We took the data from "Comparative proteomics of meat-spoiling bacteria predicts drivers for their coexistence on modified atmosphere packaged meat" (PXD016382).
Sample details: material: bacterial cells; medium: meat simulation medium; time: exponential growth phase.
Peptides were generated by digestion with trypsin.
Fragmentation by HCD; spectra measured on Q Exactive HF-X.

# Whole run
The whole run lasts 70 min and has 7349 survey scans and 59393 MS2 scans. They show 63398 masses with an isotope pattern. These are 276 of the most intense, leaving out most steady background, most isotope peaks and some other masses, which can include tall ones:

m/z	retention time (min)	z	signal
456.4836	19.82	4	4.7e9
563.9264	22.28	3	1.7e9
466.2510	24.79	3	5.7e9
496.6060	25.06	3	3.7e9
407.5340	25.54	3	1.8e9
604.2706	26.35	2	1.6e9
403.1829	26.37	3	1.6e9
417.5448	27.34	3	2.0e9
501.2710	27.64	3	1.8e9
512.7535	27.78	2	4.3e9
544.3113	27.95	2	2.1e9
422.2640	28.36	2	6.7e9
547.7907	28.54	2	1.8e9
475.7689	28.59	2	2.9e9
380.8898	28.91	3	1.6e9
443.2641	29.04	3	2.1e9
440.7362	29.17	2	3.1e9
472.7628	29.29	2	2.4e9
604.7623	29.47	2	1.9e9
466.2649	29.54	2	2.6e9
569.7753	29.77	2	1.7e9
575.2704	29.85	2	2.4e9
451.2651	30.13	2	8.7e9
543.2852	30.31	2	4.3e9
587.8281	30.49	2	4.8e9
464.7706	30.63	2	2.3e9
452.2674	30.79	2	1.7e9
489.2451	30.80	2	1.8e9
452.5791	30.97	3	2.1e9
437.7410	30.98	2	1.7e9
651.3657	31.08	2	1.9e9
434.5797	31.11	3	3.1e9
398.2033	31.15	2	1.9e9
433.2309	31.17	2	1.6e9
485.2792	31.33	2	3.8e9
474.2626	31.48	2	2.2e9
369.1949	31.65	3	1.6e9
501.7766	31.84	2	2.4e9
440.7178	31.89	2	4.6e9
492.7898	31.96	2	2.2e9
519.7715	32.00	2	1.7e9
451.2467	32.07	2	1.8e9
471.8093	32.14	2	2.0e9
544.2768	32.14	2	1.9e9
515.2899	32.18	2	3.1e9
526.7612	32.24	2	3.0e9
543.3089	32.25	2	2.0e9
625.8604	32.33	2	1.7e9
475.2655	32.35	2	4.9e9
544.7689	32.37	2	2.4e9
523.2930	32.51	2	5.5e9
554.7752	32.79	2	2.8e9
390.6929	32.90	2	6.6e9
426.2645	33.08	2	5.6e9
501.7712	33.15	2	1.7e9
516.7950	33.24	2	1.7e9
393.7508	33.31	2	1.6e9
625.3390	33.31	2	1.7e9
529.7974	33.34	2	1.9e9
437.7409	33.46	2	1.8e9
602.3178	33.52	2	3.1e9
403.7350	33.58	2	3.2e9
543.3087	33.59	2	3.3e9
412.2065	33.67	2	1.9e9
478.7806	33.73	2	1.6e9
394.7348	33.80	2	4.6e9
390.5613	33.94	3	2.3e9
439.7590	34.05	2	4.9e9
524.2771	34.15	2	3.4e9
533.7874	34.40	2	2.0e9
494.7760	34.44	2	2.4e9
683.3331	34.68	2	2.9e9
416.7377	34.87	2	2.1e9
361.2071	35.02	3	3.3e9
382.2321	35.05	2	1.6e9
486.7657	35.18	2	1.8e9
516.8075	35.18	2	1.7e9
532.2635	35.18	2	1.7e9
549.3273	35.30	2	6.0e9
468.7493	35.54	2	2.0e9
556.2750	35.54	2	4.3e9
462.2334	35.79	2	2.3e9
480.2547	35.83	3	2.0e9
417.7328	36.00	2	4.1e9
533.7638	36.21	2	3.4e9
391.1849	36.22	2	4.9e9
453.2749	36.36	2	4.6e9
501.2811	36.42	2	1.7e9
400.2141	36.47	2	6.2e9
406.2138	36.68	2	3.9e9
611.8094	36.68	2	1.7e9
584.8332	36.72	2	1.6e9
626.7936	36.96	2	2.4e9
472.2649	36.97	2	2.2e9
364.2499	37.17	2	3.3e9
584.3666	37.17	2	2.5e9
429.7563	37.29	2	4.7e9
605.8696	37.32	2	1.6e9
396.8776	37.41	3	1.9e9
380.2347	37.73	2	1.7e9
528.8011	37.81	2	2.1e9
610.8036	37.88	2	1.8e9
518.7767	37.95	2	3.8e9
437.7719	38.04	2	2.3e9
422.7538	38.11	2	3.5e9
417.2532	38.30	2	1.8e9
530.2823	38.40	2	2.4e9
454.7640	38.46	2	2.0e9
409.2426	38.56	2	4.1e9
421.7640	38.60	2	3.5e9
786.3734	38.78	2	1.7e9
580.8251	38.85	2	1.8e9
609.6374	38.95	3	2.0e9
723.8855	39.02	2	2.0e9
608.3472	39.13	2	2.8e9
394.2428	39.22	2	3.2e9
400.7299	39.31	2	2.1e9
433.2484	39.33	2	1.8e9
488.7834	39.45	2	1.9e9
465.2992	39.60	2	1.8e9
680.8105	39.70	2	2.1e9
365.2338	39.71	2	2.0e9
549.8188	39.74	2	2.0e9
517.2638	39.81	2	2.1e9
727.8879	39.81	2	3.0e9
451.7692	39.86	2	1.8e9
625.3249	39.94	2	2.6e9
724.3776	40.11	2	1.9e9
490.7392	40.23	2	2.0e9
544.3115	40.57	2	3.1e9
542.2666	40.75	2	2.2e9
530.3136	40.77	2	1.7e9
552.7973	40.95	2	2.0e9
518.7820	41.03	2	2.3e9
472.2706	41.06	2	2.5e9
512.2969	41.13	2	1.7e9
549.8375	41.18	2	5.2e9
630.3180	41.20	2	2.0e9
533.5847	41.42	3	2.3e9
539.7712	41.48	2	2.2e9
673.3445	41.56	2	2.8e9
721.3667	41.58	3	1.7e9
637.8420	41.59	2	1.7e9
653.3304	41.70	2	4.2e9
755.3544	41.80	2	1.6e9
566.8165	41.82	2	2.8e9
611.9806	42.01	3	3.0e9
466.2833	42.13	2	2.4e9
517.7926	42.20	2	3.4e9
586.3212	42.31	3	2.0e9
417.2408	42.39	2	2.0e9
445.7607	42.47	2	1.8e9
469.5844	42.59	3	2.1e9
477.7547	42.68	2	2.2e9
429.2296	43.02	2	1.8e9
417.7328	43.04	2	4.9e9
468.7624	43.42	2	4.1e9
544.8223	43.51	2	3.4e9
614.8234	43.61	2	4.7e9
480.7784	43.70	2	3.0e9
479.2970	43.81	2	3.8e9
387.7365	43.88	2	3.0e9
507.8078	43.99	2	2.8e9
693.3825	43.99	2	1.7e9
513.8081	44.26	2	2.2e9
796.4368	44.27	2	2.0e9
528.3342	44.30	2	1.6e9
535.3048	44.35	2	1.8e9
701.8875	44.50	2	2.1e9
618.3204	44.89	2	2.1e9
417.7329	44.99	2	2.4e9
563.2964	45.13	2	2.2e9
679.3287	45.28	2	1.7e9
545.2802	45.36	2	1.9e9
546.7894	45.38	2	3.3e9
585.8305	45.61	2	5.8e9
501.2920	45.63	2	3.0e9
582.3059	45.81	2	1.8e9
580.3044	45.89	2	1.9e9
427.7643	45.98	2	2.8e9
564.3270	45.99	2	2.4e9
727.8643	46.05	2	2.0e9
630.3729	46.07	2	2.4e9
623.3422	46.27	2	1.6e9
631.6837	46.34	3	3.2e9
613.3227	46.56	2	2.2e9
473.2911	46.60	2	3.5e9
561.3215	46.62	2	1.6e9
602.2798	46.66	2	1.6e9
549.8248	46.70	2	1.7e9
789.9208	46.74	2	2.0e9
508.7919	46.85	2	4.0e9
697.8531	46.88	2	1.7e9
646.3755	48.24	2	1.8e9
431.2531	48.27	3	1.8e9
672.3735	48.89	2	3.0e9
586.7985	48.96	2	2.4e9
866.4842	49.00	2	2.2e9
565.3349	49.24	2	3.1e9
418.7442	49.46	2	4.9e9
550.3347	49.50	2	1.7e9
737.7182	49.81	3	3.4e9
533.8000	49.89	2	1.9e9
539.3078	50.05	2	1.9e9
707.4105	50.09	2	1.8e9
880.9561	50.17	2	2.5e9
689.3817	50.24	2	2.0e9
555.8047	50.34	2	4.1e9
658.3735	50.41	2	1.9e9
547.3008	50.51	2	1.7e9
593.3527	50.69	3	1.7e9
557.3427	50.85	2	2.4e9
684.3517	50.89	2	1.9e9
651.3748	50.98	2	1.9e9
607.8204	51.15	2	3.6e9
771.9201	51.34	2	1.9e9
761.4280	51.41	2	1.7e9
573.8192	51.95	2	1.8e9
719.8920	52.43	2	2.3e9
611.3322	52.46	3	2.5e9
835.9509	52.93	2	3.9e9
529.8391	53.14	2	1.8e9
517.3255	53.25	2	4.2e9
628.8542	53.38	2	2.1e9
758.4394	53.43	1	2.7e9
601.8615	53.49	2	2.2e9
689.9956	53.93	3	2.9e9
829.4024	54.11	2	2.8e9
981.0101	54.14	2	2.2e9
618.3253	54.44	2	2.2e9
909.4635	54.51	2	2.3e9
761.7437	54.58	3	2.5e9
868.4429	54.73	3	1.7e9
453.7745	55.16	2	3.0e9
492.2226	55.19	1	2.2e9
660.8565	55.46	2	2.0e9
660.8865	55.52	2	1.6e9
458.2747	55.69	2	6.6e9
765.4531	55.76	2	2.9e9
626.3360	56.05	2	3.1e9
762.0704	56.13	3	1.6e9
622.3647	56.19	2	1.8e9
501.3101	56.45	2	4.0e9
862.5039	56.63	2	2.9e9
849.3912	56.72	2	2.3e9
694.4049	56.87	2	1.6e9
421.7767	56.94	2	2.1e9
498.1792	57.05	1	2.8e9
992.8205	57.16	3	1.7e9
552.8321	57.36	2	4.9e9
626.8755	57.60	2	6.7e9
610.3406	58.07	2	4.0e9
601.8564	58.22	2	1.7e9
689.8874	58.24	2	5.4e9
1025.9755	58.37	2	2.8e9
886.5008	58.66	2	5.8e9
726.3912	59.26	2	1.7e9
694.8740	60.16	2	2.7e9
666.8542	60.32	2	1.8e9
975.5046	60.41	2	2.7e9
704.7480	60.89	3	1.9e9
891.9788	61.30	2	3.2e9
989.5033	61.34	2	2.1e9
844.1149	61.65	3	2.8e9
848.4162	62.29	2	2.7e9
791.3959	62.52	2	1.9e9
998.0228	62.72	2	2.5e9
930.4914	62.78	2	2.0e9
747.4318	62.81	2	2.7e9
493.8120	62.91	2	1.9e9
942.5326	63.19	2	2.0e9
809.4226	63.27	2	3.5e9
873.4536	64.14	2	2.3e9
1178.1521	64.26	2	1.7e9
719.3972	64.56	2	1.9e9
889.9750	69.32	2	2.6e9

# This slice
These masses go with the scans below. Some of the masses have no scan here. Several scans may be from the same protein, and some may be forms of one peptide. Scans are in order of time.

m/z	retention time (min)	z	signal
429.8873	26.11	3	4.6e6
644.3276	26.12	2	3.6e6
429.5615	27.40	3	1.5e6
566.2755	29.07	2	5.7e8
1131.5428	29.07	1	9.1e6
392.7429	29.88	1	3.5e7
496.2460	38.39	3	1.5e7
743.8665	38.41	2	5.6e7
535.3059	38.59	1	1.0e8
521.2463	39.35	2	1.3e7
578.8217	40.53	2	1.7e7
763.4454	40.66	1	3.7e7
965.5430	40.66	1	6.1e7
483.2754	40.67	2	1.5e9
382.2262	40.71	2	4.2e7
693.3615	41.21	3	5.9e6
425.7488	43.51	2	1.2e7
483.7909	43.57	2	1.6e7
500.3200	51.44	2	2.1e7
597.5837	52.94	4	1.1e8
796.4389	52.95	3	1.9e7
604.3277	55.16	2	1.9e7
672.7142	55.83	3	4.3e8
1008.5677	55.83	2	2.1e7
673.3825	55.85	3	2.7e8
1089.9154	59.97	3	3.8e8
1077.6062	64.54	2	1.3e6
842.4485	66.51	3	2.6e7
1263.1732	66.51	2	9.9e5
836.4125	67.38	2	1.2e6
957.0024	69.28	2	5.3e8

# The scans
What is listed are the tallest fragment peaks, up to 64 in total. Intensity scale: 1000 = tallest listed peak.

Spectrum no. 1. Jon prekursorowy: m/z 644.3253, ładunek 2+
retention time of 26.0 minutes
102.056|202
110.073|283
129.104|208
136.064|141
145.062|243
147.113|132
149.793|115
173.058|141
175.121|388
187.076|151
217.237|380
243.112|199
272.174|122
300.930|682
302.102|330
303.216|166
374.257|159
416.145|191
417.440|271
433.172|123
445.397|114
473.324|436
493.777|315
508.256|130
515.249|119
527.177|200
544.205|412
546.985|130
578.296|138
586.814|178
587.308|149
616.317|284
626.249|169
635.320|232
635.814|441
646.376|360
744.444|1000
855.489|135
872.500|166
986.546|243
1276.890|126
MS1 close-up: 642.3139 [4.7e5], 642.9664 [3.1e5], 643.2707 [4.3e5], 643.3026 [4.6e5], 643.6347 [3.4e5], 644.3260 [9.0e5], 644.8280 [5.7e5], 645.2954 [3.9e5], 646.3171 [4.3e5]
Best match: N[+0.9840]GENQVGDVAKR
Confidence: firm, 99%
Source protein: Chaperone protein DnaK (dnaK, A0A9Q3XUY8)
Peak assignments: 744.44 y7; 635.81 parent-17(2+); 473.32 y4; 544.21 b5; 175.12 y1; 302.10 b3; 493.78 y9(2+); 986.55 y9; 145.06 a2; 635.32 parent-18(2+); 102.06 Imm-E; 527.18 b5-17; 243.11 internal NQ; 416.15 b4; 586.81 y11(2+); 626.25 b6-17; 303.22 y2; 872.50 y8; 374.26 y3; 173.06 b2; 578.30 y11-17(2+); 855.49 y8-17

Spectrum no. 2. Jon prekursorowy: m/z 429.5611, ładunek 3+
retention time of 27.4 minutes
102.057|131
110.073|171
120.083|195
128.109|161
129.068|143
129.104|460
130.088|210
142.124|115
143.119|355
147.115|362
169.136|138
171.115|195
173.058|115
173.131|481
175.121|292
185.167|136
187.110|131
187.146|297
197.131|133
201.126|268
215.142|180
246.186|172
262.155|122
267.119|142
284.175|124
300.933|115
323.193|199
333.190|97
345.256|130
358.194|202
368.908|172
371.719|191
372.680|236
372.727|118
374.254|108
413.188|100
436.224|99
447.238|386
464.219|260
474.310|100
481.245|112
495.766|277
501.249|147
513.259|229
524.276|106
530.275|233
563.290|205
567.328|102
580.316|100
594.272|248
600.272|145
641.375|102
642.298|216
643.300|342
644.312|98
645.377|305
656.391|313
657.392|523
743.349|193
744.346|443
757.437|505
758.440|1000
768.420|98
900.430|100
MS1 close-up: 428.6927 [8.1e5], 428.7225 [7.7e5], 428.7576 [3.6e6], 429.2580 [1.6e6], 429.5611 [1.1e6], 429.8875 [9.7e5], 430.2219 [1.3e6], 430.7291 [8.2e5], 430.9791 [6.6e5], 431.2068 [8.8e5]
Best match: NGENQVGDVAKR
Confidence: good, 90%
Source protein: Chaperone protein DnaK (dnaK, A0A9Q3XUY8)
Peak assignments: 645.38 y6; 175.12 y1; 642.30 b6; 323.19 y6(2+); 102.06 Imm-E; 372.73 y7(2+); 374.25 y3

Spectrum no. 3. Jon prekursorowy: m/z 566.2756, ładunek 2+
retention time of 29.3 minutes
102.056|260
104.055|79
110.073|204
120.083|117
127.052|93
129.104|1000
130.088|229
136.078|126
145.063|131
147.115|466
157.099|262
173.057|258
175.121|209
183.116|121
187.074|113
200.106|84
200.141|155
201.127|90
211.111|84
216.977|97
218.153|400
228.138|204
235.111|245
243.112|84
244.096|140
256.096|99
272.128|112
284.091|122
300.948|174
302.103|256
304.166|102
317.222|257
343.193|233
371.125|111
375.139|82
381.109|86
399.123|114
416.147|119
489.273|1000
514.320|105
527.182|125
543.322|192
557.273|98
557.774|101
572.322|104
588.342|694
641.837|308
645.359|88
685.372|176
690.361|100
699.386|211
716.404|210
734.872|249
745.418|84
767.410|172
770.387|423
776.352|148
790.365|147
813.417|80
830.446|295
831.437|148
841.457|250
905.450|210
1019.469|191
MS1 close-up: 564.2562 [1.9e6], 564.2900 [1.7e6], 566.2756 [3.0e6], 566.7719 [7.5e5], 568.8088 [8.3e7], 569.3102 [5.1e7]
Compared with scan 1, the neutral mass is about 156.10 Da lighter. The peaks in common include scan 1's b2, b3 and b4. Moved by the same mass: that scan's y2 to 147.12 (y1 here), y3 to 218.15 (y2 here), y4 to 317.22 (y3 here), y7 to 588.34 (y6 here), y8 to 716.40 (y7 here).
Best match: N[+0.9840]GENQVGDVAK
Confidence: firm, 98%
Source protein: Chaperone protein DnaK (dnaK, A0A9Q3XUY8)
Peak assignments: 489.27 y5; 129.10 y1-18; 588.34 y6; 147.12 y1; 218.15 y2; 830.45 y8; 102.06 Imm-E; 173.06 b2; 317.22 y3; 302.10 b3; 130.09 y1-17; 716.40 y7; 200.14 y2-18; 145.06 a2; 527.18 b5-17; 284.09 b3-18; 416.15 b4; 399.12 b4-17; 272.13 internal VGD; 557.77 parent-18(2+) M+1; 557.27 parent-18(2+); 201.13 y2-17; 813.42 y8-17

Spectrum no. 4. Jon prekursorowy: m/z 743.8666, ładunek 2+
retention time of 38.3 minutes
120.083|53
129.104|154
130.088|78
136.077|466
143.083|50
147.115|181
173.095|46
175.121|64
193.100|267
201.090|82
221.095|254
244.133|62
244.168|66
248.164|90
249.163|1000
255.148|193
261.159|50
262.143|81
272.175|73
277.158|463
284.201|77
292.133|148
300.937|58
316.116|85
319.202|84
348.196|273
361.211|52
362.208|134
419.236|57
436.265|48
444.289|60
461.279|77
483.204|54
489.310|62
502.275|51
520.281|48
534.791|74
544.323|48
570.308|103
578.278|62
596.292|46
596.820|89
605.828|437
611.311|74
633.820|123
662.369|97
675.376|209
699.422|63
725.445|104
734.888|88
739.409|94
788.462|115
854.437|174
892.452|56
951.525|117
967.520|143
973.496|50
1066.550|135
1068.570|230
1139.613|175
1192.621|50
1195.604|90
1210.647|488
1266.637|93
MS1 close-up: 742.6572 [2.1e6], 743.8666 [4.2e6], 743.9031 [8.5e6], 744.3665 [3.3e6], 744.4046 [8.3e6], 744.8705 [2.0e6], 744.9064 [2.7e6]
Best match: GYAEDYLGEKVDK
Confidence: firm, 99%
Source protein: Chaperone protein DnaK (dnaK, A0A9Q3XUY8)
Peak assignments: 136.08 Imm-Y; 193.10 a2; 221.10 b2; 675.38 y6; 147.12 y1; 129.10 y1-18; 292.13 b3; 1066.55 y9; 633.82 y11(2+); 951.53 y8; 788.46 y7; 1266.64 y11; 1195.60 y10; 316.12 internal AED; 262.14 y2; 130.09 y1-17; 244.13 y2-18; 489.31 y4; 361.21 y3
Probably co-isolated: YIAATIDKYEATK (2+, m/z 743.90): 248.16 y2; 277.16 b2; 319.20 y3; 348.20 b3; 419.24 b4; 520.28 b5; 611.31 y5; 739.41 y6; 854.44 y7; 967.52 y8; 1068.57 y9; 1139.61 y10; 1210.65 y11

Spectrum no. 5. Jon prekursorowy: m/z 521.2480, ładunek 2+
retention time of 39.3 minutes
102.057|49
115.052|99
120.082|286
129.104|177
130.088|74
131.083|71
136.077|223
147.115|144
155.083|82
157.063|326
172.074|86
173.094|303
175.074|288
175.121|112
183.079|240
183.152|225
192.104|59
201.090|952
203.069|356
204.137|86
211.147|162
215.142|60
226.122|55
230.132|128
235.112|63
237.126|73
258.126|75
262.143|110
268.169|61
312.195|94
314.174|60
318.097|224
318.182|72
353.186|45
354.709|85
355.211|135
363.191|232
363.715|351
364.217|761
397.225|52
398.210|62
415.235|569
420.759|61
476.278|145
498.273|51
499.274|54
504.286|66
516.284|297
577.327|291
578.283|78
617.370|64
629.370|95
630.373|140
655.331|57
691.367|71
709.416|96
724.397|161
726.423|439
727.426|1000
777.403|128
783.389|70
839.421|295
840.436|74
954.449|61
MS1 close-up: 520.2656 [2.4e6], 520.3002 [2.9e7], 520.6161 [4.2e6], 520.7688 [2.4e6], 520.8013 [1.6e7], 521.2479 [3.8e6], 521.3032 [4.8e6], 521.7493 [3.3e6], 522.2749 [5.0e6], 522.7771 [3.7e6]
Best match: SDDFTLTDK
Confidence: firm, 99%
Source protein: DNA polymerase III subunit alpha (KIJ12_07695, A0A9Q3SWG0)
Peak assignments: 203.07 b2; 839.42 y7; 577.33 y5; 175.07 a2; 120.08 Imm-F; 363.19 y3; 318.10 b3; 129.10 y1-18; 724.40 y6; 476.28 y4; 147.12 y1; 230.13 y4-17(2+); 262.14 y2; 130.09 y1-17; 954.45 y8
Probably co-isolated: EALPLTPNGK (2+, m/z 520.30): 201.09 b2; 204.14 y2; 314.17 b3; 318.18 y3; 415.24 y4; 516.28 y5; 629.37 y6; 726.42 y7

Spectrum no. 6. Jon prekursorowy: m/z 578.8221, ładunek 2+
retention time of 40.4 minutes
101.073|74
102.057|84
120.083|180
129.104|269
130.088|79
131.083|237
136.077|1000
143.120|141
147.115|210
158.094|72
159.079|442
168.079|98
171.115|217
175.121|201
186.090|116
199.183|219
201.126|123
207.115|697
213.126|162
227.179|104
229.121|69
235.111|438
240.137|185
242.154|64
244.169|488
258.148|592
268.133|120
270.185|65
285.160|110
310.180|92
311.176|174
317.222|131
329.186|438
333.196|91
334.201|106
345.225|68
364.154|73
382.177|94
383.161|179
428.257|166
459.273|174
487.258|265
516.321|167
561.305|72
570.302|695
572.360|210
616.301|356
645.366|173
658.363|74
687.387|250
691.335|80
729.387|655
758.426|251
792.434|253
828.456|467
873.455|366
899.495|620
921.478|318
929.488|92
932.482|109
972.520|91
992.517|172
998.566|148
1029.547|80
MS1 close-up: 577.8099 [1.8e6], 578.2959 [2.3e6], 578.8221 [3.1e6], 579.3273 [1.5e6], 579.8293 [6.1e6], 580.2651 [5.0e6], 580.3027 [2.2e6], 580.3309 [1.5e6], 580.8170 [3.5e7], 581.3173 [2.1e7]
Best match: SAVAVLEGGEPK
Confidence: firm, 99%
Source protein: Chaperone protein DnaK (dnaK, A0A9Q3XUY8)
Peak assignments: 729.39 y7; 899.50 y9; 258.15 b3; 244.17 y2; 828.46 y8; 159.08 b2; 329.19 b4; 616.30 y6; 129.10 y1-18; 487.26 y5; 131.08 a2; 171.12 internal AV; 147.12 y1; 240.14 b3-18; 311.18 b4-18; 992.52 b11-18; 428.26 b5; 998.57 y10; 143.12 internal AV-28; 102.06 Imm-E; 130.09 y1-17; 270.19 internal VAV; 242.15 internal AVA

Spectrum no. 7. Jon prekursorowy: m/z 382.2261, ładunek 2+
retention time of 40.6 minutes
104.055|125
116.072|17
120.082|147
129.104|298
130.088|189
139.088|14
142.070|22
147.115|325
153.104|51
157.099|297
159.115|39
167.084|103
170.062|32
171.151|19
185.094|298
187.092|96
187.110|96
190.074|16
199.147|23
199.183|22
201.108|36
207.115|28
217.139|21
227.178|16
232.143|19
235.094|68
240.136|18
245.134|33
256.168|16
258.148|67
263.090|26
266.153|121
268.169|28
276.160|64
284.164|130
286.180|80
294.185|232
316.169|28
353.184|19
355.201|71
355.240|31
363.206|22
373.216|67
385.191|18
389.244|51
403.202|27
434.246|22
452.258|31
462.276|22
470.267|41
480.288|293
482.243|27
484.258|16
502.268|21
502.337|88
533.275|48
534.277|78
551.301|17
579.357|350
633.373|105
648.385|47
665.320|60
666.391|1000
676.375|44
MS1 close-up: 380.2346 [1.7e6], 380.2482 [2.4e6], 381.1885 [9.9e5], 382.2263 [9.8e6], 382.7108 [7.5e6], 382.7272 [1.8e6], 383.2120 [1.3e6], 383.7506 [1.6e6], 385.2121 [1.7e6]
Best match: PSVVSFK
Confidence: firm, 98%
Source protein: Chaperone protein DnaK (dnaK, A0A9Q3XUY8)
Peak assignments: 666.39 y6; 579.36 y5; 147.12 y1; 129.10 y1-18; 185.09 b2; 157.10 a2; 480.29 y4; 294.19 y2; 130.09 y1-17; 120.08 Imm-F; 284.16 b3; 266.15 b3-18; 167.08 b2-18; 187.11 internal SV; 286.18 internal SVV; 373.22 parent-18(2+); 648.39 y6-18; 470.27 b5; 159.12 internal SV-28; 452.26 b5-18; 268.17 internal SVV-18; 199.15 internal VV; 363.21 y3-18; 462.28 y4-18; 171.15 internal VV-28; 256.17 a3

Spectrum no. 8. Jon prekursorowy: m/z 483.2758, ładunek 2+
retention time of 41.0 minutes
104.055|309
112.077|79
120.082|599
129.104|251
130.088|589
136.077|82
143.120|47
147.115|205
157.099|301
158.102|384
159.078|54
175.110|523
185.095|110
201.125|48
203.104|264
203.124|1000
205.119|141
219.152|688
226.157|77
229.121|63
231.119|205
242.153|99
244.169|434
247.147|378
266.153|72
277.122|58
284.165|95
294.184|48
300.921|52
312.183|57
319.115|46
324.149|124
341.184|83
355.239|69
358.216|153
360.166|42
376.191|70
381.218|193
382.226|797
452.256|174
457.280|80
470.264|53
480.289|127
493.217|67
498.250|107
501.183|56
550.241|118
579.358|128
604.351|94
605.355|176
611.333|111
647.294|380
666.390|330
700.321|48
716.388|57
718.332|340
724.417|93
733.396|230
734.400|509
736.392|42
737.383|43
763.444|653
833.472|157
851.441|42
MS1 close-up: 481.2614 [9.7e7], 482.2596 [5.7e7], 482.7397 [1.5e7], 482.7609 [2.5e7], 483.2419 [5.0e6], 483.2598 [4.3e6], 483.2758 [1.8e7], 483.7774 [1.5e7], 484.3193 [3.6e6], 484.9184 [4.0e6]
Compared with scan 7, the neutral mass is about 202.10 Da heavier. Recurring here: scan 7's y1, y2, y4, y5 and y6.
Best match: TTPSVVSFK
Confidence: firm, 99%
Source protein: Chaperone protein DnaK (dnaK, A0A9Q3XUY8)
Peak assignments: 382.23 y7(2+); 763.44 y7; 120.08 Imm-F; 130.09 y1-17; 175.11 a2; 666.39 y6; 203.10 b2; 129.10 y1-18; 147.12 y1; 381.22 y3; 579.36 y5; 480.29 y4; 185.10 b2-18; 284.17 internal PSV; 266.15 internal PSV-18; 470.26 internal PSVVS; 294.18 y2

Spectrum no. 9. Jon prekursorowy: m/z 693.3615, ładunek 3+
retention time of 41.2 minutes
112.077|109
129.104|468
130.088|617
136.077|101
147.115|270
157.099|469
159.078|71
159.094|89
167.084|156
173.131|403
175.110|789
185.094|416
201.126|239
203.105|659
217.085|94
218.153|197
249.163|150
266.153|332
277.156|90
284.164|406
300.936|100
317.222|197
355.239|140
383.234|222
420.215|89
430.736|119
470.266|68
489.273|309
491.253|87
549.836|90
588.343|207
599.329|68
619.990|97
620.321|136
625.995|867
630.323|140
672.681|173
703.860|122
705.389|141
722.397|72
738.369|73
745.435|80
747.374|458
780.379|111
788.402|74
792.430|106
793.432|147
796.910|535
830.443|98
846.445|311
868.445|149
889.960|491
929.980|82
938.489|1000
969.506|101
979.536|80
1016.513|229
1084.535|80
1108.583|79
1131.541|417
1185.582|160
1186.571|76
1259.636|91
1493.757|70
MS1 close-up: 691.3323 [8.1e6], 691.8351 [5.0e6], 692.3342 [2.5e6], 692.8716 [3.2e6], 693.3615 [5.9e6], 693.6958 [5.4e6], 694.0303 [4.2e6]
Relative to scan 3, the neutral mass is about 946.53 Da heavier. Shared peaks include that scan's y1, y2, y3, y5, y6 and y8.
Best match: TTPSVVSFKN[+0.9840]GENQVGDVAK
Confidence: firm, 99%
Source protein: Chaperone protein DnaK (dnaK, A0A9Q3XUY8)
Peak assignments: 938.49 y18(2+); 626.00 y18(3+); 175.11 a2; 203.11 b2; 130.09 y1-17; 796.91 y15(2+); 889.96 y17(2+); 157.10 internal VG; 129.10 y1-18; 747.37 y14(2+); 1131.54 y11; 185.09 b2-18; 284.16 internal PSV; 266.15 internal PSV-18; 846.45 y16(2+); 489.27 y5; 147.12 y1; 201.13 y2-17; 1016.51 y10; 383.23 internal PSVV; 588.34 y6; 218.15 y2; 317.22 y3; 630.32 y12(2+); 703.86 y13(2+); 830.44 y8; 1259.64 y12; 929.98 y18-17(2+); 788.40 y15-17(2+); 738.37 y14-18(2+); 470.27 internal PSVVS

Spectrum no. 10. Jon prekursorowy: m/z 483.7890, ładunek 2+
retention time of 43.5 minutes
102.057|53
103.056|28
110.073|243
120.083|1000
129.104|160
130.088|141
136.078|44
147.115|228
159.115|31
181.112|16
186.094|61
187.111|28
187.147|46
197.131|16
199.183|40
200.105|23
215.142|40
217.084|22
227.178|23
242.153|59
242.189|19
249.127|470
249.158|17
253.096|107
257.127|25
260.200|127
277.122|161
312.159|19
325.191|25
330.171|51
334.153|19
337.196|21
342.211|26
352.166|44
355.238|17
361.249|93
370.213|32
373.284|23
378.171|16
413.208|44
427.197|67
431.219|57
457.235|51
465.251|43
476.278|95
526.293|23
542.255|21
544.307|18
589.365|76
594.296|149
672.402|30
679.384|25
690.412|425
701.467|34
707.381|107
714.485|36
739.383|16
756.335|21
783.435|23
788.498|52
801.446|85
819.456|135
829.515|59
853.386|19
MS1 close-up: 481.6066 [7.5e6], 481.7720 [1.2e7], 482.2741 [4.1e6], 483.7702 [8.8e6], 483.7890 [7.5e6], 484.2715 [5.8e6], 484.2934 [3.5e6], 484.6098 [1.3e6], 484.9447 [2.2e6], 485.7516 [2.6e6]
Best match: HDVIEILK
Confidence: firm, 99%
Source protein: DNA polymerase III subunit alpha (KIJ12_07695, A0A9Q3SWG0)
Peak assignments: 110.07 Imm-H; 147.12 y1; 129.10 y1-18; 594.30 b5; 130.09 y1-17; 260.20 y2; 253.10 b2; 707.38 b6; 829.52 y7; 102.06 Imm-E; 457.24 internal DVIE; 352.17 b3; 465.25 b4; 714.49 y6; 679.38 a6; 373.28 y3; 242.19 y2-18; 334.15 b3-18
Probably co-isolated: FETLDTLK (2+, m/z 483.77): 277.12 b2; 361.25 y3; 378.17 b3; 476.28 y4; 589.37 y5; 690.41 y6; 819.46 y7

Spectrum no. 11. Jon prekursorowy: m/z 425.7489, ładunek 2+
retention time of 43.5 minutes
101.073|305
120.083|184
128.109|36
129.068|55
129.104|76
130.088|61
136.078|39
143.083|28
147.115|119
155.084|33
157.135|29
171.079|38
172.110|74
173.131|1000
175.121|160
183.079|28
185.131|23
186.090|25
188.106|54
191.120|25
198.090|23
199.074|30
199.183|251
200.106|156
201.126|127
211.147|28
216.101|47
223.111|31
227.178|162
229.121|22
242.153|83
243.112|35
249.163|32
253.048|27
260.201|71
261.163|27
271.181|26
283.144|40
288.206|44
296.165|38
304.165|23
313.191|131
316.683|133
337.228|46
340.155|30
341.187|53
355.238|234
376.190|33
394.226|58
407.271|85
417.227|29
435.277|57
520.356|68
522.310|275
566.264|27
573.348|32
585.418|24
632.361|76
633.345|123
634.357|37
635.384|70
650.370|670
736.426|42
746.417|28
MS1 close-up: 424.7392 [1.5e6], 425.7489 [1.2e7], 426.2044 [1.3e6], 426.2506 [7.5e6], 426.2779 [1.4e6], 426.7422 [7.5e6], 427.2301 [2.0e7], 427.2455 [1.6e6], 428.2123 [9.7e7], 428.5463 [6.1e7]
Best match: SIQSFIR
Confidence: firm, 99%
Source protein: DNA polymerase III subunit alpha (KIJ12_07695, A0A9Q3SWG0)
Peak assignments: 173.13 a2; 650.37 y5; 101.07 Imm-Q; 522.31 y4; 120.08 Imm-F; 175.12 y1; 316.68 y5-18(2+); 201.13 b2; 633.35 y5-17; 242.15 internal IQ; 632.36 y5-18; 435.28 y3; 188.11 internal QS-28; 216.10 internal QS; 288.21 y2; 261.16 internal FI; 271.18 y2-17; 198.09 internal QS-18

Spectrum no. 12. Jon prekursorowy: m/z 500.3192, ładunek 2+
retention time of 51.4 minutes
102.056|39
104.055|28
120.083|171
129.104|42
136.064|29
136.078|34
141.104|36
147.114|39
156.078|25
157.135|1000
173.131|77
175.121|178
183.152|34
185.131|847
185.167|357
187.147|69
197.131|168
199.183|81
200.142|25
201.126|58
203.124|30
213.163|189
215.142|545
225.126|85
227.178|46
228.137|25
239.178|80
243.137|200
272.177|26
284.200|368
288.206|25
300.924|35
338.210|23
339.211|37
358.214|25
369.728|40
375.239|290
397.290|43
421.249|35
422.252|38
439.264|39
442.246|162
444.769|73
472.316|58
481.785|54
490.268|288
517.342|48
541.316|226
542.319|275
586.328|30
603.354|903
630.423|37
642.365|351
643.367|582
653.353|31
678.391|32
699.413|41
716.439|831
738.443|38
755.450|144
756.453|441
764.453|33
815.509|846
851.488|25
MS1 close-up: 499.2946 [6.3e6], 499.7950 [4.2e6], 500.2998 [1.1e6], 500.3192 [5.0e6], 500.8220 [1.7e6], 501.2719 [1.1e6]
Best match: AIVIIDSIR
Confidence: firm, 99%
Source protein: DNA polymerase III subunit alpha (KIJ12_07695, A0A9Q3SWG0)
Peak assignments: 157.14 a2; 603.35 y5; 185.13 b2; 815.51 y7; 716.44 y6; 284.20 b3; 185.17 internal IV-28; 375.24 y3; 490.27 y4; 213.16 internal IV; 175.12 y1; 199.18 internal II-28; 173.13 internal SI-28; 201.13 internal SI; 227.18 internal II; 397.29 b4; 699.41 y6-17; 586.33 y5-17; 288.21 y2; 358.21 y3-17

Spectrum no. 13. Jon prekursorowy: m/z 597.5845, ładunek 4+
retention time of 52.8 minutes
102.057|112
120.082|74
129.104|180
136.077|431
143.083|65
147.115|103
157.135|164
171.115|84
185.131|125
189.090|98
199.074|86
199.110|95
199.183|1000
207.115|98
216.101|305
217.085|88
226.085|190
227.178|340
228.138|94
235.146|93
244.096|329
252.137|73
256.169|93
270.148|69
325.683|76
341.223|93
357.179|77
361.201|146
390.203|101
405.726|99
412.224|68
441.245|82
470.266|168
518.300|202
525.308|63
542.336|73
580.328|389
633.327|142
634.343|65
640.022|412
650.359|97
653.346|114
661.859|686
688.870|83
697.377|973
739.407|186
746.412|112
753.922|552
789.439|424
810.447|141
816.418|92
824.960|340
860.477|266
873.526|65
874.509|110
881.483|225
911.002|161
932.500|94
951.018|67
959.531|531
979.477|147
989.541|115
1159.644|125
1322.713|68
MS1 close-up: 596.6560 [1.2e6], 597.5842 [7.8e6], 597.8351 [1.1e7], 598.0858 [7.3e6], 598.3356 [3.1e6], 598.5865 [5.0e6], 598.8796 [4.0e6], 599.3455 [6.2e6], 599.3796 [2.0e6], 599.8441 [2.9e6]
Best match: IINEPTAAALAYGLDKLDKNEK
Confidence: firm, 99%
Source protein: Chaperone protein DnaK (dnaK, A0A9Q3XUY8)
Peak assignments: 199.18 a2; 697.38 y12(2+); 661.86 y11(2+); 753.92 y13(2+); 959.53 y18(2+); 136.08 Imm-Y; 789.44 y14(2+); 640.02 y18(3+); 580.33 y10(2+); 227.18 b2; 824.96 y15(2+); 244.10 internal NE; 216.10 internal NE-28; 860.48 y16(2+); 881.48 b9; 518.30 y4; 226.09 internal NE-18; 739.41 b7; 129.10 y1-18; 470.27 b4; 157.14 internal AL-28; 911.00 y17(2+); 633.33 y5; 810.45 b8; 1159.64 y10; 185.13 internal AL; 989.54 y8; 653.35 y11-17(2+); 102.06 Imm-E; 746.41 y6; 874.51 y7; 147.12 y1; 390.20 y3; 650.36 b6-18; 199.11 internal PT; 228.14 internal IN; 256.17 internal AAL; 341.22 b3; 171.12 internal GL; 688.87 y12-17(2+); 357.18 internal INE; 252.14 internal PTA-18; 270.15 internal PTA; 1322.71 y11; 412.22 internal PTAAA; 951.02 y18-17(2+); 143.08 internal AA; 525.31 internal PTAAAL

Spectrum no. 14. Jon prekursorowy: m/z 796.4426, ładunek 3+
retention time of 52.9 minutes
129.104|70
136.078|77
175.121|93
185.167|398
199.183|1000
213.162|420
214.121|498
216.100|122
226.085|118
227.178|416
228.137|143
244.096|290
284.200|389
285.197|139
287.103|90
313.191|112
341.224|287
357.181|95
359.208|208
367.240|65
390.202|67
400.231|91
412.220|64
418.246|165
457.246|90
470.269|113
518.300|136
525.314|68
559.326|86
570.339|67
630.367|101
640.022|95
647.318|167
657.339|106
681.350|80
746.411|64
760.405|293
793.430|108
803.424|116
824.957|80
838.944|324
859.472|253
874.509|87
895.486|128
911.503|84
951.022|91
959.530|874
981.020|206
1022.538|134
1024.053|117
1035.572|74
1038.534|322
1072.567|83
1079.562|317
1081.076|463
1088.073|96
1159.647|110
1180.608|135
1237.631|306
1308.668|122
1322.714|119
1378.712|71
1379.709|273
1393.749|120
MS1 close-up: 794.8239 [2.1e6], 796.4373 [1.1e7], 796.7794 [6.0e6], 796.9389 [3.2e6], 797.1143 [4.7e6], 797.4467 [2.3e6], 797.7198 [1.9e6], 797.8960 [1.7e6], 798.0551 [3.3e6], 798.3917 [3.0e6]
The same neutral mass as scan 13, in a different charge state and at about the same time. Recurring here: that scan's y3, y4, y6, y7, y10, y11, y15(2+) and y18(2+).
Best match: IINEPTAAALAYGLDKLDKNEK
Confidence: firm, 99%
Source protein: Chaperone protein DnaK (dnaK, A0A9Q3XUY8)
Peak assignments: 199.18 a2; 959.53 y18(2+); 214.12 internal AAA; 1081.08 y20(2+); 227.18 b2; 341.22 b3; 518.30 y4; 1393.75 y12; 1322.71 y11; 1024.05 y19(2+); 470.27 b4; 1159.65 y10; 357.18 internal INE; 951.02 y18-17(2+); 874.51 y7; 1072.57 y20-17(2+); 824.96 y15(2+); 136.08 Imm-Y; 129.10 y1-18; 525.31 internal PTAAAL; 390.20 y3; 746.41 y6
Probably co-isolated: IVAAGTGYVLNDGSVR (2+, m/z 796.43): 175.12 y1; 213.16 b2; 284.20 b3; 418.25 y4; 647.32 y6; 760.41 y7; 859.47 y8; 1022.54 y9; 1079.56 y10; 1180.61 y11; 1237.63 y12; 1308.67 y13; 1379.71 y14

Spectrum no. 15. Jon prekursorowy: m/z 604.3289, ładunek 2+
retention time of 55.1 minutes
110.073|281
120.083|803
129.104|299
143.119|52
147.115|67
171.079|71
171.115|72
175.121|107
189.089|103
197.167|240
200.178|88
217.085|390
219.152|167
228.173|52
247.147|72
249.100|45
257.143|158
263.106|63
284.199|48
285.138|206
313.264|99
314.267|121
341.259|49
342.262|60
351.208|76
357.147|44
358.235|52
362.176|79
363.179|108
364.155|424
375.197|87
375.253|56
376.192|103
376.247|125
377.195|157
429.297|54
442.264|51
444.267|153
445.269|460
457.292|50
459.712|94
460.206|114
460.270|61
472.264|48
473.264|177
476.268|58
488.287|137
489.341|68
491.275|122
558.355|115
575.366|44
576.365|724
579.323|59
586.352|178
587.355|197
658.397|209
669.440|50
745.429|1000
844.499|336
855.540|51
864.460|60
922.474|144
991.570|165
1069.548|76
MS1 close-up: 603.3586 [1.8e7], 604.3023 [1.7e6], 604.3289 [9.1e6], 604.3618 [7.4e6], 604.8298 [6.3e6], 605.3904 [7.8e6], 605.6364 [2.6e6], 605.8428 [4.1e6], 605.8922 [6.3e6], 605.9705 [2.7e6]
Best match: TDFVSAVLAER
Confidence: firm, 99%
Source protein: DNA polymerase III subunit alpha (KIJ12_07695, A0A9Q3SWG0)
Peak assignments: 745.43 y7; 120.08 Imm-F; 364.16 b3; 217.09 b2; 844.50 y8; 658.40 y6; 587.36 y5; 991.57 y9; 488.29 y4; 175.12 y1; 189.09 a2; 362.18 internal DFV; 284.20 internal AVL

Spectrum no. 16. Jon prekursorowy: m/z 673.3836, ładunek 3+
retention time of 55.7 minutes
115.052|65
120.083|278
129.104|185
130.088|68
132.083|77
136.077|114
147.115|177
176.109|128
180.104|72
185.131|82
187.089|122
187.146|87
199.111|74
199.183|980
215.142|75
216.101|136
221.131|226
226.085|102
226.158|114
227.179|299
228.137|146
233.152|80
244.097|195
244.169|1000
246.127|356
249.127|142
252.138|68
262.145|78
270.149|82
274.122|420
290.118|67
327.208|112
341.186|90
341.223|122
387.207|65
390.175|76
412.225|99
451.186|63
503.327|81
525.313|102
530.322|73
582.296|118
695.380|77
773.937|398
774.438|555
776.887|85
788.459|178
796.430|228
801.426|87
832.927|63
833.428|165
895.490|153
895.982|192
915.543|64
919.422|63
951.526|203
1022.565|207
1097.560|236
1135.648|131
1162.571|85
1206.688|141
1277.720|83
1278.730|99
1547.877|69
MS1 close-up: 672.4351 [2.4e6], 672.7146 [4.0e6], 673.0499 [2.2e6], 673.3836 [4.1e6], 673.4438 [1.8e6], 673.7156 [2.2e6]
Best match: IINEPTAAALAYGLDKLDK with an M+2 precursor
Confidence: firm, 99%
Source protein: Chaperone protein DnaK (dnaK, A0A9Q3XUY8)
Peak assignments: 199.18 a2; 774.44 y15(2+) M+1; 773.94 y15(2+); 227.18 b2; 1022.57 y9; 951.53 y8; 129.10 y1-18; 788.46 y7; 147.12 y1; 895.49 y17(2+); 1206.69 y11; 1135.65 y10; 341.22 b3; 136.08 Imm-Y; 327.21 internal AAAL; 525.31 internal PTAAAL; 412.23 internal PTAAA; 1278.73 y12 M+1; 341.19 internal PTAA; 1277.72 y12; 270.15 internal PTA; 503.33 y4; 262.15 y2; 252.14 internal PTA-18; 130.09 y1-17

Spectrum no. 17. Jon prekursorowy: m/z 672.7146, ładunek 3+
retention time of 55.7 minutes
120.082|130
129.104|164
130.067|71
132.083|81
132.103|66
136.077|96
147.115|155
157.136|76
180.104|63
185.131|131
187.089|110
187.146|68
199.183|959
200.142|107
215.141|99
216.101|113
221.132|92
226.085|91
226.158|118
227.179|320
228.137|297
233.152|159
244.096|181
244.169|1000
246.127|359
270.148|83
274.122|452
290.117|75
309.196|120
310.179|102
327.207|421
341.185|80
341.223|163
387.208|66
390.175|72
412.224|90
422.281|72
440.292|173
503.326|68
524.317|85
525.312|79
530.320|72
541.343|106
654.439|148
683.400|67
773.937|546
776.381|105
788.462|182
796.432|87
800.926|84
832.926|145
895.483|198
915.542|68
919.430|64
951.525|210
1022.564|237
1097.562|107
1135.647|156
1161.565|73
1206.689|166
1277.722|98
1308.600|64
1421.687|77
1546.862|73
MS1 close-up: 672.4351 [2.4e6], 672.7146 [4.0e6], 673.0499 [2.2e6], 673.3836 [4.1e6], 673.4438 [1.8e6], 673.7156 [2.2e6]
Relative to scan 14, the neutral mass is about 371.18 Da lighter. Recurring here: scan 14's b2 and b3. Moved by the same mass: scan 14's y4 to 147.12 (y1 here), y7 to 503.33 (y4 here), y10 to 788.46 (y7 here), y11 to 951.53 (y8 here), y12 to 1022.56 (y9 here).
Best match: IINEPTAAALAYGLDKLDK
Confidence: firm, 99%
Source protein: Chaperone protein DnaK (dnaK, A0A9Q3XUY8)
Peak assignments: 199.18 a2; 773.94 y15(2+); 327.21 internal AAAL; 227.18 b2; 1022.56 y9; 951.53 y8; 895.48 y17(2+); 788.46 y7; 1206.69 y11; 129.10 y1-18; 341.22 b3; 1135.65 y10; 147.12 y1; 1277.72 y12; 136.08 Imm-Y; 412.22 internal PTAAA; 270.15 internal PTA; 341.19 internal PTAA; 525.31 internal PTAAAL; 1546.86 y15; 503.33 y4

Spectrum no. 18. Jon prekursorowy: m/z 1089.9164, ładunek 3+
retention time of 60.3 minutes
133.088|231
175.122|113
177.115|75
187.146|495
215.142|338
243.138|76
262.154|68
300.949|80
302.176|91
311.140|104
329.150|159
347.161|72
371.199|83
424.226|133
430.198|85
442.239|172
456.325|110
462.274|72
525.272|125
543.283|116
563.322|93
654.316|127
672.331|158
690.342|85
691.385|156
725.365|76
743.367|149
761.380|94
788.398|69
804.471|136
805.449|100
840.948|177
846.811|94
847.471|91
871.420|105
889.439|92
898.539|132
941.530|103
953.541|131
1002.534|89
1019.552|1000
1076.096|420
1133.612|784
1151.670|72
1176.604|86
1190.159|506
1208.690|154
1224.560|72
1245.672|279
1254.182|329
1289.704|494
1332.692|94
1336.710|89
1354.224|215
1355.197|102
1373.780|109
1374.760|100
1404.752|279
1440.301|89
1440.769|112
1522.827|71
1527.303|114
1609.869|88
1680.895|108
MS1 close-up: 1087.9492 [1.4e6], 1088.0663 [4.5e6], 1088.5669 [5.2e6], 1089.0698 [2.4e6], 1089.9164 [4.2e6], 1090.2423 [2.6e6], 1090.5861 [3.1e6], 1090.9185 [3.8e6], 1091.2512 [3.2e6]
Best match: TLSSATEAQIDLPFIASGEQGPLHLQTSLSR
Confidence: firm, 99%
Source protein: Chaperone protein DnaK (dnaK, A0A9Q3XUY8)
Peak assignments: 1019.55 y19(2+); 1133.61 y21(2+); 1190.16 y22(2+); 187.15 a2; 1289.70 y24(2+); 1076.10 y20(2+); 215.14 b2; 1254.18 y23(2+); 1404.75 y26(2+); 1245.67 y23-17(2+); 1354.22 y25(2+); 840.95 y16(2+); 442.24 b5-18; 329.15 internal EAQ; 672.33 b7-18; 691.39 y6; 1208.69 y11; 743.37 b8-18; 804.47 y7; 543.28 b6-18; 1527.30 y29(2+); 175.12 y1; 1680.90 y16; 871.42 b9-18; 311.14 internal EAQ-18; 941.53 y8; 761.38 b8; 563.32 y5; 889.44 b9; 302.18 b3; 1002.53 b10; 1609.87 y15; 430.20 internal TEAQ; 690.34 b7; 371.20 b4-18; 462.27 y4; 1151.67 y10; 347.16 internal SSAT; 1522.83 y14; 262.15 y2

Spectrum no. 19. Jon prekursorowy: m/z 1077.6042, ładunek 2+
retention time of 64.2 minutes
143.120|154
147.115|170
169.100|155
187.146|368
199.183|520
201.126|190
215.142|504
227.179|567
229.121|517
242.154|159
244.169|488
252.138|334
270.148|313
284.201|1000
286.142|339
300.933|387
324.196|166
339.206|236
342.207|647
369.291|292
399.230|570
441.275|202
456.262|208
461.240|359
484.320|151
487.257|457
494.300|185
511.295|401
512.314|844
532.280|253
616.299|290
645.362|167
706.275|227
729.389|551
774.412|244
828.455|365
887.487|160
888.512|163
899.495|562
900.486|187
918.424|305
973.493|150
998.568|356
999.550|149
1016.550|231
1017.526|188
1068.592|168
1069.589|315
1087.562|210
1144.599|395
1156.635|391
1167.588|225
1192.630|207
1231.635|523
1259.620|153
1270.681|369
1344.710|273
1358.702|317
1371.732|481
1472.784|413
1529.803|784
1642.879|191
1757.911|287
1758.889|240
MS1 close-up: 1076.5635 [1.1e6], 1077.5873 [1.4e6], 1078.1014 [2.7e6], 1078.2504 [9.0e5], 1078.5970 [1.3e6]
Against scan 6, this peptide measures about 997.56 Da heavier. Shared peaks include that scan's y1, y2, y5, y6, y7, y8 and y9. Shifted by that mass: that scan's b2 to 1156.64 (b12 here).
Best match: IIGIDLGTTNSAVAVLEGGEPK
Confidence: firm, 99%
Source protein: Chaperone protein DnaK (dnaK, A0A9Q3XUY8)
Peak assignments: 284.20 b3; 512.31 b5; 1529.80 y16; 342.21 internal IDL; 399.23 internal IGID; 227.18 b2; 899.50 y9; 729.39 y7; 199.18 a2; 229.12 internal ID; 244.17 y2; 1371.73 y14; 487.26 y5; 1472.78 y15; 1156.64 b12; 1270.68 y13; 828.46 y8; 998.57 b10; 286.14 internal GID; 616.30 y6; 1757.91 y18; 1642.88 y17; 201.13 internal ID-28; 494.30 b5-18; 147.12 y1; 1068.59 parent-18(2+); 242.15 internal AVA; 484.32 a5

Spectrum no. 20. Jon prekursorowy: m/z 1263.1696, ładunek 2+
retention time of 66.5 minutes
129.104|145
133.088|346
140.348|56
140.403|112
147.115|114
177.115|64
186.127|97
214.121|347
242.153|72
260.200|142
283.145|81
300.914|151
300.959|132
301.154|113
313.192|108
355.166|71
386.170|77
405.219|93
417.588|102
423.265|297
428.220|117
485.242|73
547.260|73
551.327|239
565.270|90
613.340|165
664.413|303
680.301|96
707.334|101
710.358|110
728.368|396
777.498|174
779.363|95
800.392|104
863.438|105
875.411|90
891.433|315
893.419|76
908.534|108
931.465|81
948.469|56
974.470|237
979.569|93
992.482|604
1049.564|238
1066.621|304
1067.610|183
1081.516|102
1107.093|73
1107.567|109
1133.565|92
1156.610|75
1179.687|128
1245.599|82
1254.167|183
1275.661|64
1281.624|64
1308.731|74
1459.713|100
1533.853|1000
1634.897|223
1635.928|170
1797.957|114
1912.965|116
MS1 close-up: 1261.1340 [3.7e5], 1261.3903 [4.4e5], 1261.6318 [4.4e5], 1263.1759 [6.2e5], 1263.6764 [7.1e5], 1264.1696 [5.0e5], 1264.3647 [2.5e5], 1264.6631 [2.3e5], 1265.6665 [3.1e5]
Best match: VNVDGKDYTPQEISAMILQYIK
Confidence: firm, 99%
Source protein: Chaperone protein DnaK (dnaK, A0A9Q3XUY8)
Peak assignments: 1533.85 y13; 992.48 b9; 728.37 b7; 214.12 b2; 891.43 b8; 1066.62 y9; 664.41 y5; 423.27 y3; 551.33 y4; 1049.56 y18(2+); 974.47 b9-18; 1634.90 y14; 1254.17 parent-18(2+); 777.50 y6; 613.34 b6; 129.10 y1-18; 260.20 y2; 1179.69 y10; 428.22 b4; 1797.96 y15; 147.12 y1; 301.15 internal DGK; 710.36 b7-18; 908.53 y7; 313.19 b3; 863.44 a8; 800.39 b15-18(2+); 1459.71 b13; 186.13 a2; 979.57 y8; 405.22 internal LQY; 1133.57 b20(2+); 931.47 b17(2+); 386.17 internal NVDG; 1156.61 y20(2+); 1308.73 y11; 485.24 b5; 242.15 internal LQ; 355.17 internal PQE

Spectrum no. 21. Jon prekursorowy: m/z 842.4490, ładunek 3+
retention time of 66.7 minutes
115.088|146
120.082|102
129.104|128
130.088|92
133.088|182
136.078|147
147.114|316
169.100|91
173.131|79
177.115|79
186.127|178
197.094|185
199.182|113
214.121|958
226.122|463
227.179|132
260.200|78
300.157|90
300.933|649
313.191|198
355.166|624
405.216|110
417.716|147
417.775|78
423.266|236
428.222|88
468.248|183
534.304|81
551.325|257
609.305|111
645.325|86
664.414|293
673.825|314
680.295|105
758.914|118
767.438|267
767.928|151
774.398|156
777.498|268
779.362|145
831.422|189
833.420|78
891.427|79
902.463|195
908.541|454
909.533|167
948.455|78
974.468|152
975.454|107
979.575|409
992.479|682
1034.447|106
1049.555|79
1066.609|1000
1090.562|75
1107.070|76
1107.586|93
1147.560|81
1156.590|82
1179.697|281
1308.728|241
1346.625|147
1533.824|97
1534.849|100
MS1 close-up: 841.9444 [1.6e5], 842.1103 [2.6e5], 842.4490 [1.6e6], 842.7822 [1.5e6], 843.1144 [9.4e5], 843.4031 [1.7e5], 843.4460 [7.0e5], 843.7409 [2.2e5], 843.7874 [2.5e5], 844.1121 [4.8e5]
Same neutral mass as scan 20, in a different charge state and at about the same time. The peaks in common include that scan's y5, y6, y7, y8, y9, y10, y11 and y18(2+).
Best match: VNVDGKDYTPQEISAMILQYIK
Confidence: firm, 99%
Source protein: Chaperone protein DnaK (dnaK, A0A9Q3XUY8)
Peak assignments: 1066.61 y9; 214.12 b2; 992.48 b9; 355.17 internal PQE; 226.12 internal PQ; 908.54 y7; 979.58 y8; 147.11 y1; 673.83 b12(2+); 664.41 y5; 1179.70 y10; 777.50 y6; 767.44 y13(2+); 551.33 y4; 1308.73 y11; 423.27 y3; 313.19 b3; 197.09 b2-17; 468.25 internal PQEI; 186.13 a2; 974.47 b9-18; 136.08 Imm-Y; 1346.63 b12; 227.18 internal IL; 129.10 y1-18; 758.91 y13-17(2+); 199.18 internal IL-28; 609.31 b11(2+); 405.22 internal LQY; 975.45 b9-17; 130.09 y1-17; 428.22 b4; 534.30 y4-17; 891.43 b8; 1049.56 y18(2+); 260.20 y2; 1107.07 y19(2+)

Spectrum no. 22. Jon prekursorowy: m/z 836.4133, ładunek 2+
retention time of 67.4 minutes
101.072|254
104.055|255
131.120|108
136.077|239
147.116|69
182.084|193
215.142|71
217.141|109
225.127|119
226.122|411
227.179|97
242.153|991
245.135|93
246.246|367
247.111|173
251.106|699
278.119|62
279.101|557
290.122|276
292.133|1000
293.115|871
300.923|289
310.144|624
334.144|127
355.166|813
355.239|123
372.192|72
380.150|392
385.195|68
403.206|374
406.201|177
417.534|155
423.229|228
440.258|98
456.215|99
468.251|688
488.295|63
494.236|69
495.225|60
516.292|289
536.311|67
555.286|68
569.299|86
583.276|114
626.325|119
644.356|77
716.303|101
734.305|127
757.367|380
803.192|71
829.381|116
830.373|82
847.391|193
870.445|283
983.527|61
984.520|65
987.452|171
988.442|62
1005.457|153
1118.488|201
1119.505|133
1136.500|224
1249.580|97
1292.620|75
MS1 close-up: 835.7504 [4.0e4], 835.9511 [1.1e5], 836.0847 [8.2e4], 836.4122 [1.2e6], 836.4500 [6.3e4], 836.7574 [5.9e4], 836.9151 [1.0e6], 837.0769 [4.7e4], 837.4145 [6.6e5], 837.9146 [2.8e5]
Best match: DYTPQEISAMILQY
Confidence: firm, 99%
Source protein: Chaperone protein DnaK (dnaK, A0A9Q3XUY8)
Peak assignments: 292.13 y2-18; 293.12 y2-17; 355.17 internal PQE; 251.11 a2; 468.25 internal PQEI; 310.14 y2; 279.10 b2; 380.15 b3; 403.21 internal ISAM; 290.12 internal SAM; 104.06 Imm-M; 101.07 Imm-Q; 136.08 Imm-Y; 423.23 y3; 1136.50 b10; 1118.49 b10-18; 182.08 y1; 847.39 b7; 406.20 y3-17; 987.45 b9-18; 1005.46 b9; 734.31 b6; 355.24 internal ILQ; 829.38 b7-18; 716.30 b6-18; 456.22 internal TPQE; 1249.58 b11; 830.37 b7-17; 555.29 internal PQEIS; 536.31 y4; 988.44 b9-17

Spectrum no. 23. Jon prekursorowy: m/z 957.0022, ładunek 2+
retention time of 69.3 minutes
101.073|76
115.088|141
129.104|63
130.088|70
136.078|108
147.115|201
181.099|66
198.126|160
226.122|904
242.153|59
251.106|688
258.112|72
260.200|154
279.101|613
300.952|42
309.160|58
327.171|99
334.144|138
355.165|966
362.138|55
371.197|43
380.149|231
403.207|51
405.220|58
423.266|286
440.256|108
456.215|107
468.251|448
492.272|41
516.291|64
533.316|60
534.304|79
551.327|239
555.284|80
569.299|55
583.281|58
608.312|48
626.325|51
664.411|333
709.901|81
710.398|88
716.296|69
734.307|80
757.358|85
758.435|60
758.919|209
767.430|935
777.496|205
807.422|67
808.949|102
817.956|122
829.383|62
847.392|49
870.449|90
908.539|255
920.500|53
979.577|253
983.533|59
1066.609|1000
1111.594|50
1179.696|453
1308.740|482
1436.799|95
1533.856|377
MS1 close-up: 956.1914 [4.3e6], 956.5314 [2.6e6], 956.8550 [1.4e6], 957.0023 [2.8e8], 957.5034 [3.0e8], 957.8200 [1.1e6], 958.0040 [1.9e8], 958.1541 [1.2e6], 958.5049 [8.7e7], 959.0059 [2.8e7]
Relative to scan 22, this peptide measures about 241.18 Da heavier. Recurring here: that scan's b2, b3, b6 and b7. Moved by the same mass: scan 22's y1 to 423.27 (y3 here), y2 to 551.33 (y4 here), y3 to 664.41 (y5 here), y4 to 777.50 (y6 here).
Best match: DYTPQEISAMILQYIK
Confidence: firm, 99%
Source protein: Chaperone protein DnaK (dnaK, A0A9Q3XUY8)
Peak assignments: 1066.61 y9; 355.17 internal PQE; 767.43 y13(2+); 226.12 internal PQ; 251.11 a2; 279.10 b2; 1308.74 y11; 1179.70 y10; 468.25 internal PQEI; 1533.86 y13; 664.41 y5; 423.27 y3; 908.54 y7; 979.58 y8; 551.33 y4; 380.15 b3; 758.92 y13-17(2+); 777.50 y6; 147.12 y1; 198.13 internal PQ-28; 260.20 y2; 817.96 y14(2+); 136.08 Imm-Y; 456.22 internal TPQE; 808.95 y14-18(2+); 327.17 internal TPQ; 1436.80 y12; 710.40 y12-18(2+) M+1; 709.90 y12-18(2+); 734.31 b6; 555.28 internal PQEIS; 534.30 y4-17; 101.07 Imm-Q; 258.11 internal QE; 130.09 y1-17; 716.30 b6-18; 129.10 y1-18; 829.38 b7-18; 533.32 y4-18; 242.15 internal LQ; 309.16 internal TPQ-18; 405.22 internal LQY; 362.14 b3-18; 403.21 internal ISAM; 626.33 internal PQEISA; 847.39 b7; 371.20 internal QEI

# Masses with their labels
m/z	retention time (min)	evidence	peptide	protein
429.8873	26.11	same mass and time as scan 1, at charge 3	N[+0.9840]GENQVGDVAKR	dnaK
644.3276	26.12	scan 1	N[+0.9840]GENQVGDVAKR	dnaK
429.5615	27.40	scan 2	NGENQVGDVAKR	dnaK
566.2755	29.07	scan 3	N[+0.9840]GENQVGDVAK	dnaK
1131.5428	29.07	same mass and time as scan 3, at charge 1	N[+0.9840]GENQVGDVAK	dnaK
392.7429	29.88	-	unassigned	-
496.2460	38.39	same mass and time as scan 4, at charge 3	GYAEDYLGEKVDK	dnaK
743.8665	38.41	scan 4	GYAEDYLGEKVDK	dnaK
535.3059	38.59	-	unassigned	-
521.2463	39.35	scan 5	SDDFTLTDK	DNA polymerase III subunit alpha (A0A9Q3SWG0)
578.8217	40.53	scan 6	SAVAVLEGGEPK	dnaK
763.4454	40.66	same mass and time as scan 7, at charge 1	PSVVSFK	dnaK
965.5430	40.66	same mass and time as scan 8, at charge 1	TTPSVVSFK	dnaK
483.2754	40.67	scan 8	TTPSVVSFK	dnaK
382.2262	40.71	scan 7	PSVVSFK	dnaK
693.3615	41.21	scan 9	TTPSVVSFKN[+0.9840]GENQVGDVAK	dnaK
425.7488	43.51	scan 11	SIQSFIR	DNA polymerase III subunit alpha (A0A9Q3SWG0)
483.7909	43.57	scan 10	HDVIEILK	DNA polymerase III subunit alpha (A0A9Q3SWG0)
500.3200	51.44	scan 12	AIVIIDSIR	DNA polymerase III subunit alpha (A0A9Q3SWG0)
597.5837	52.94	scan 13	IINEPTAAALAYGLDKLDKNEK	dnaK
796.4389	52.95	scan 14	IINEPTAAALAYGLDKLDKNEK	dnaK
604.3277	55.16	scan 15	TDFVSAVLAER	DNA polymerase III subunit alpha (A0A9Q3SWG0)
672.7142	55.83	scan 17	IINEPTAAALAYGLDKLDK	dnaK
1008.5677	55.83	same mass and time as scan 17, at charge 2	IINEPTAAALAYGLDKLDK	dnaK
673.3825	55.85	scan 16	IINEPTAAALAYGLDKLDK with an M+2 precursor	dnaK
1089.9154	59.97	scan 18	TLSSATEAQIDLPFIASGEQGPLHLQTSLSR	dnaK
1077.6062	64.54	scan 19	IIGIDLGTTNSAVAVLEGGEPK	dnaK
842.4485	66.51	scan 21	VNVDGKDYTPQEISAMILQYIK	dnaK
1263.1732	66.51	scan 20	VNVDGKDYTPQEISAMILQYIK	dnaK
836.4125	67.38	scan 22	DYTPQEISAMILQY	dnaK
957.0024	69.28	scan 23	DYTPQEISAMILQYIK	dnaK

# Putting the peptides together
- Scans 1, 2, 3, 4, 6, 7, 8, 9, 13, 14, 16, 17, 18, 19, 20, 21, 22 and 23: 14 peptides of Chaperone protein DnaK (dnaK, A0A9Q3XUY8). These scans cover residues 4-25, 35-55, 78-112, 143-164 and 243-273 of its 614 residues.
- Scans 5, 10, 11, 12 and 15: 5 peptides of DNA polymerase III subunit alpha (KIJ12_07695, A0A9Q3SWG0). These scans cover residues 820-830, 838-844, 901-909, 953-961 and 1056-1063 of its 1115 residues.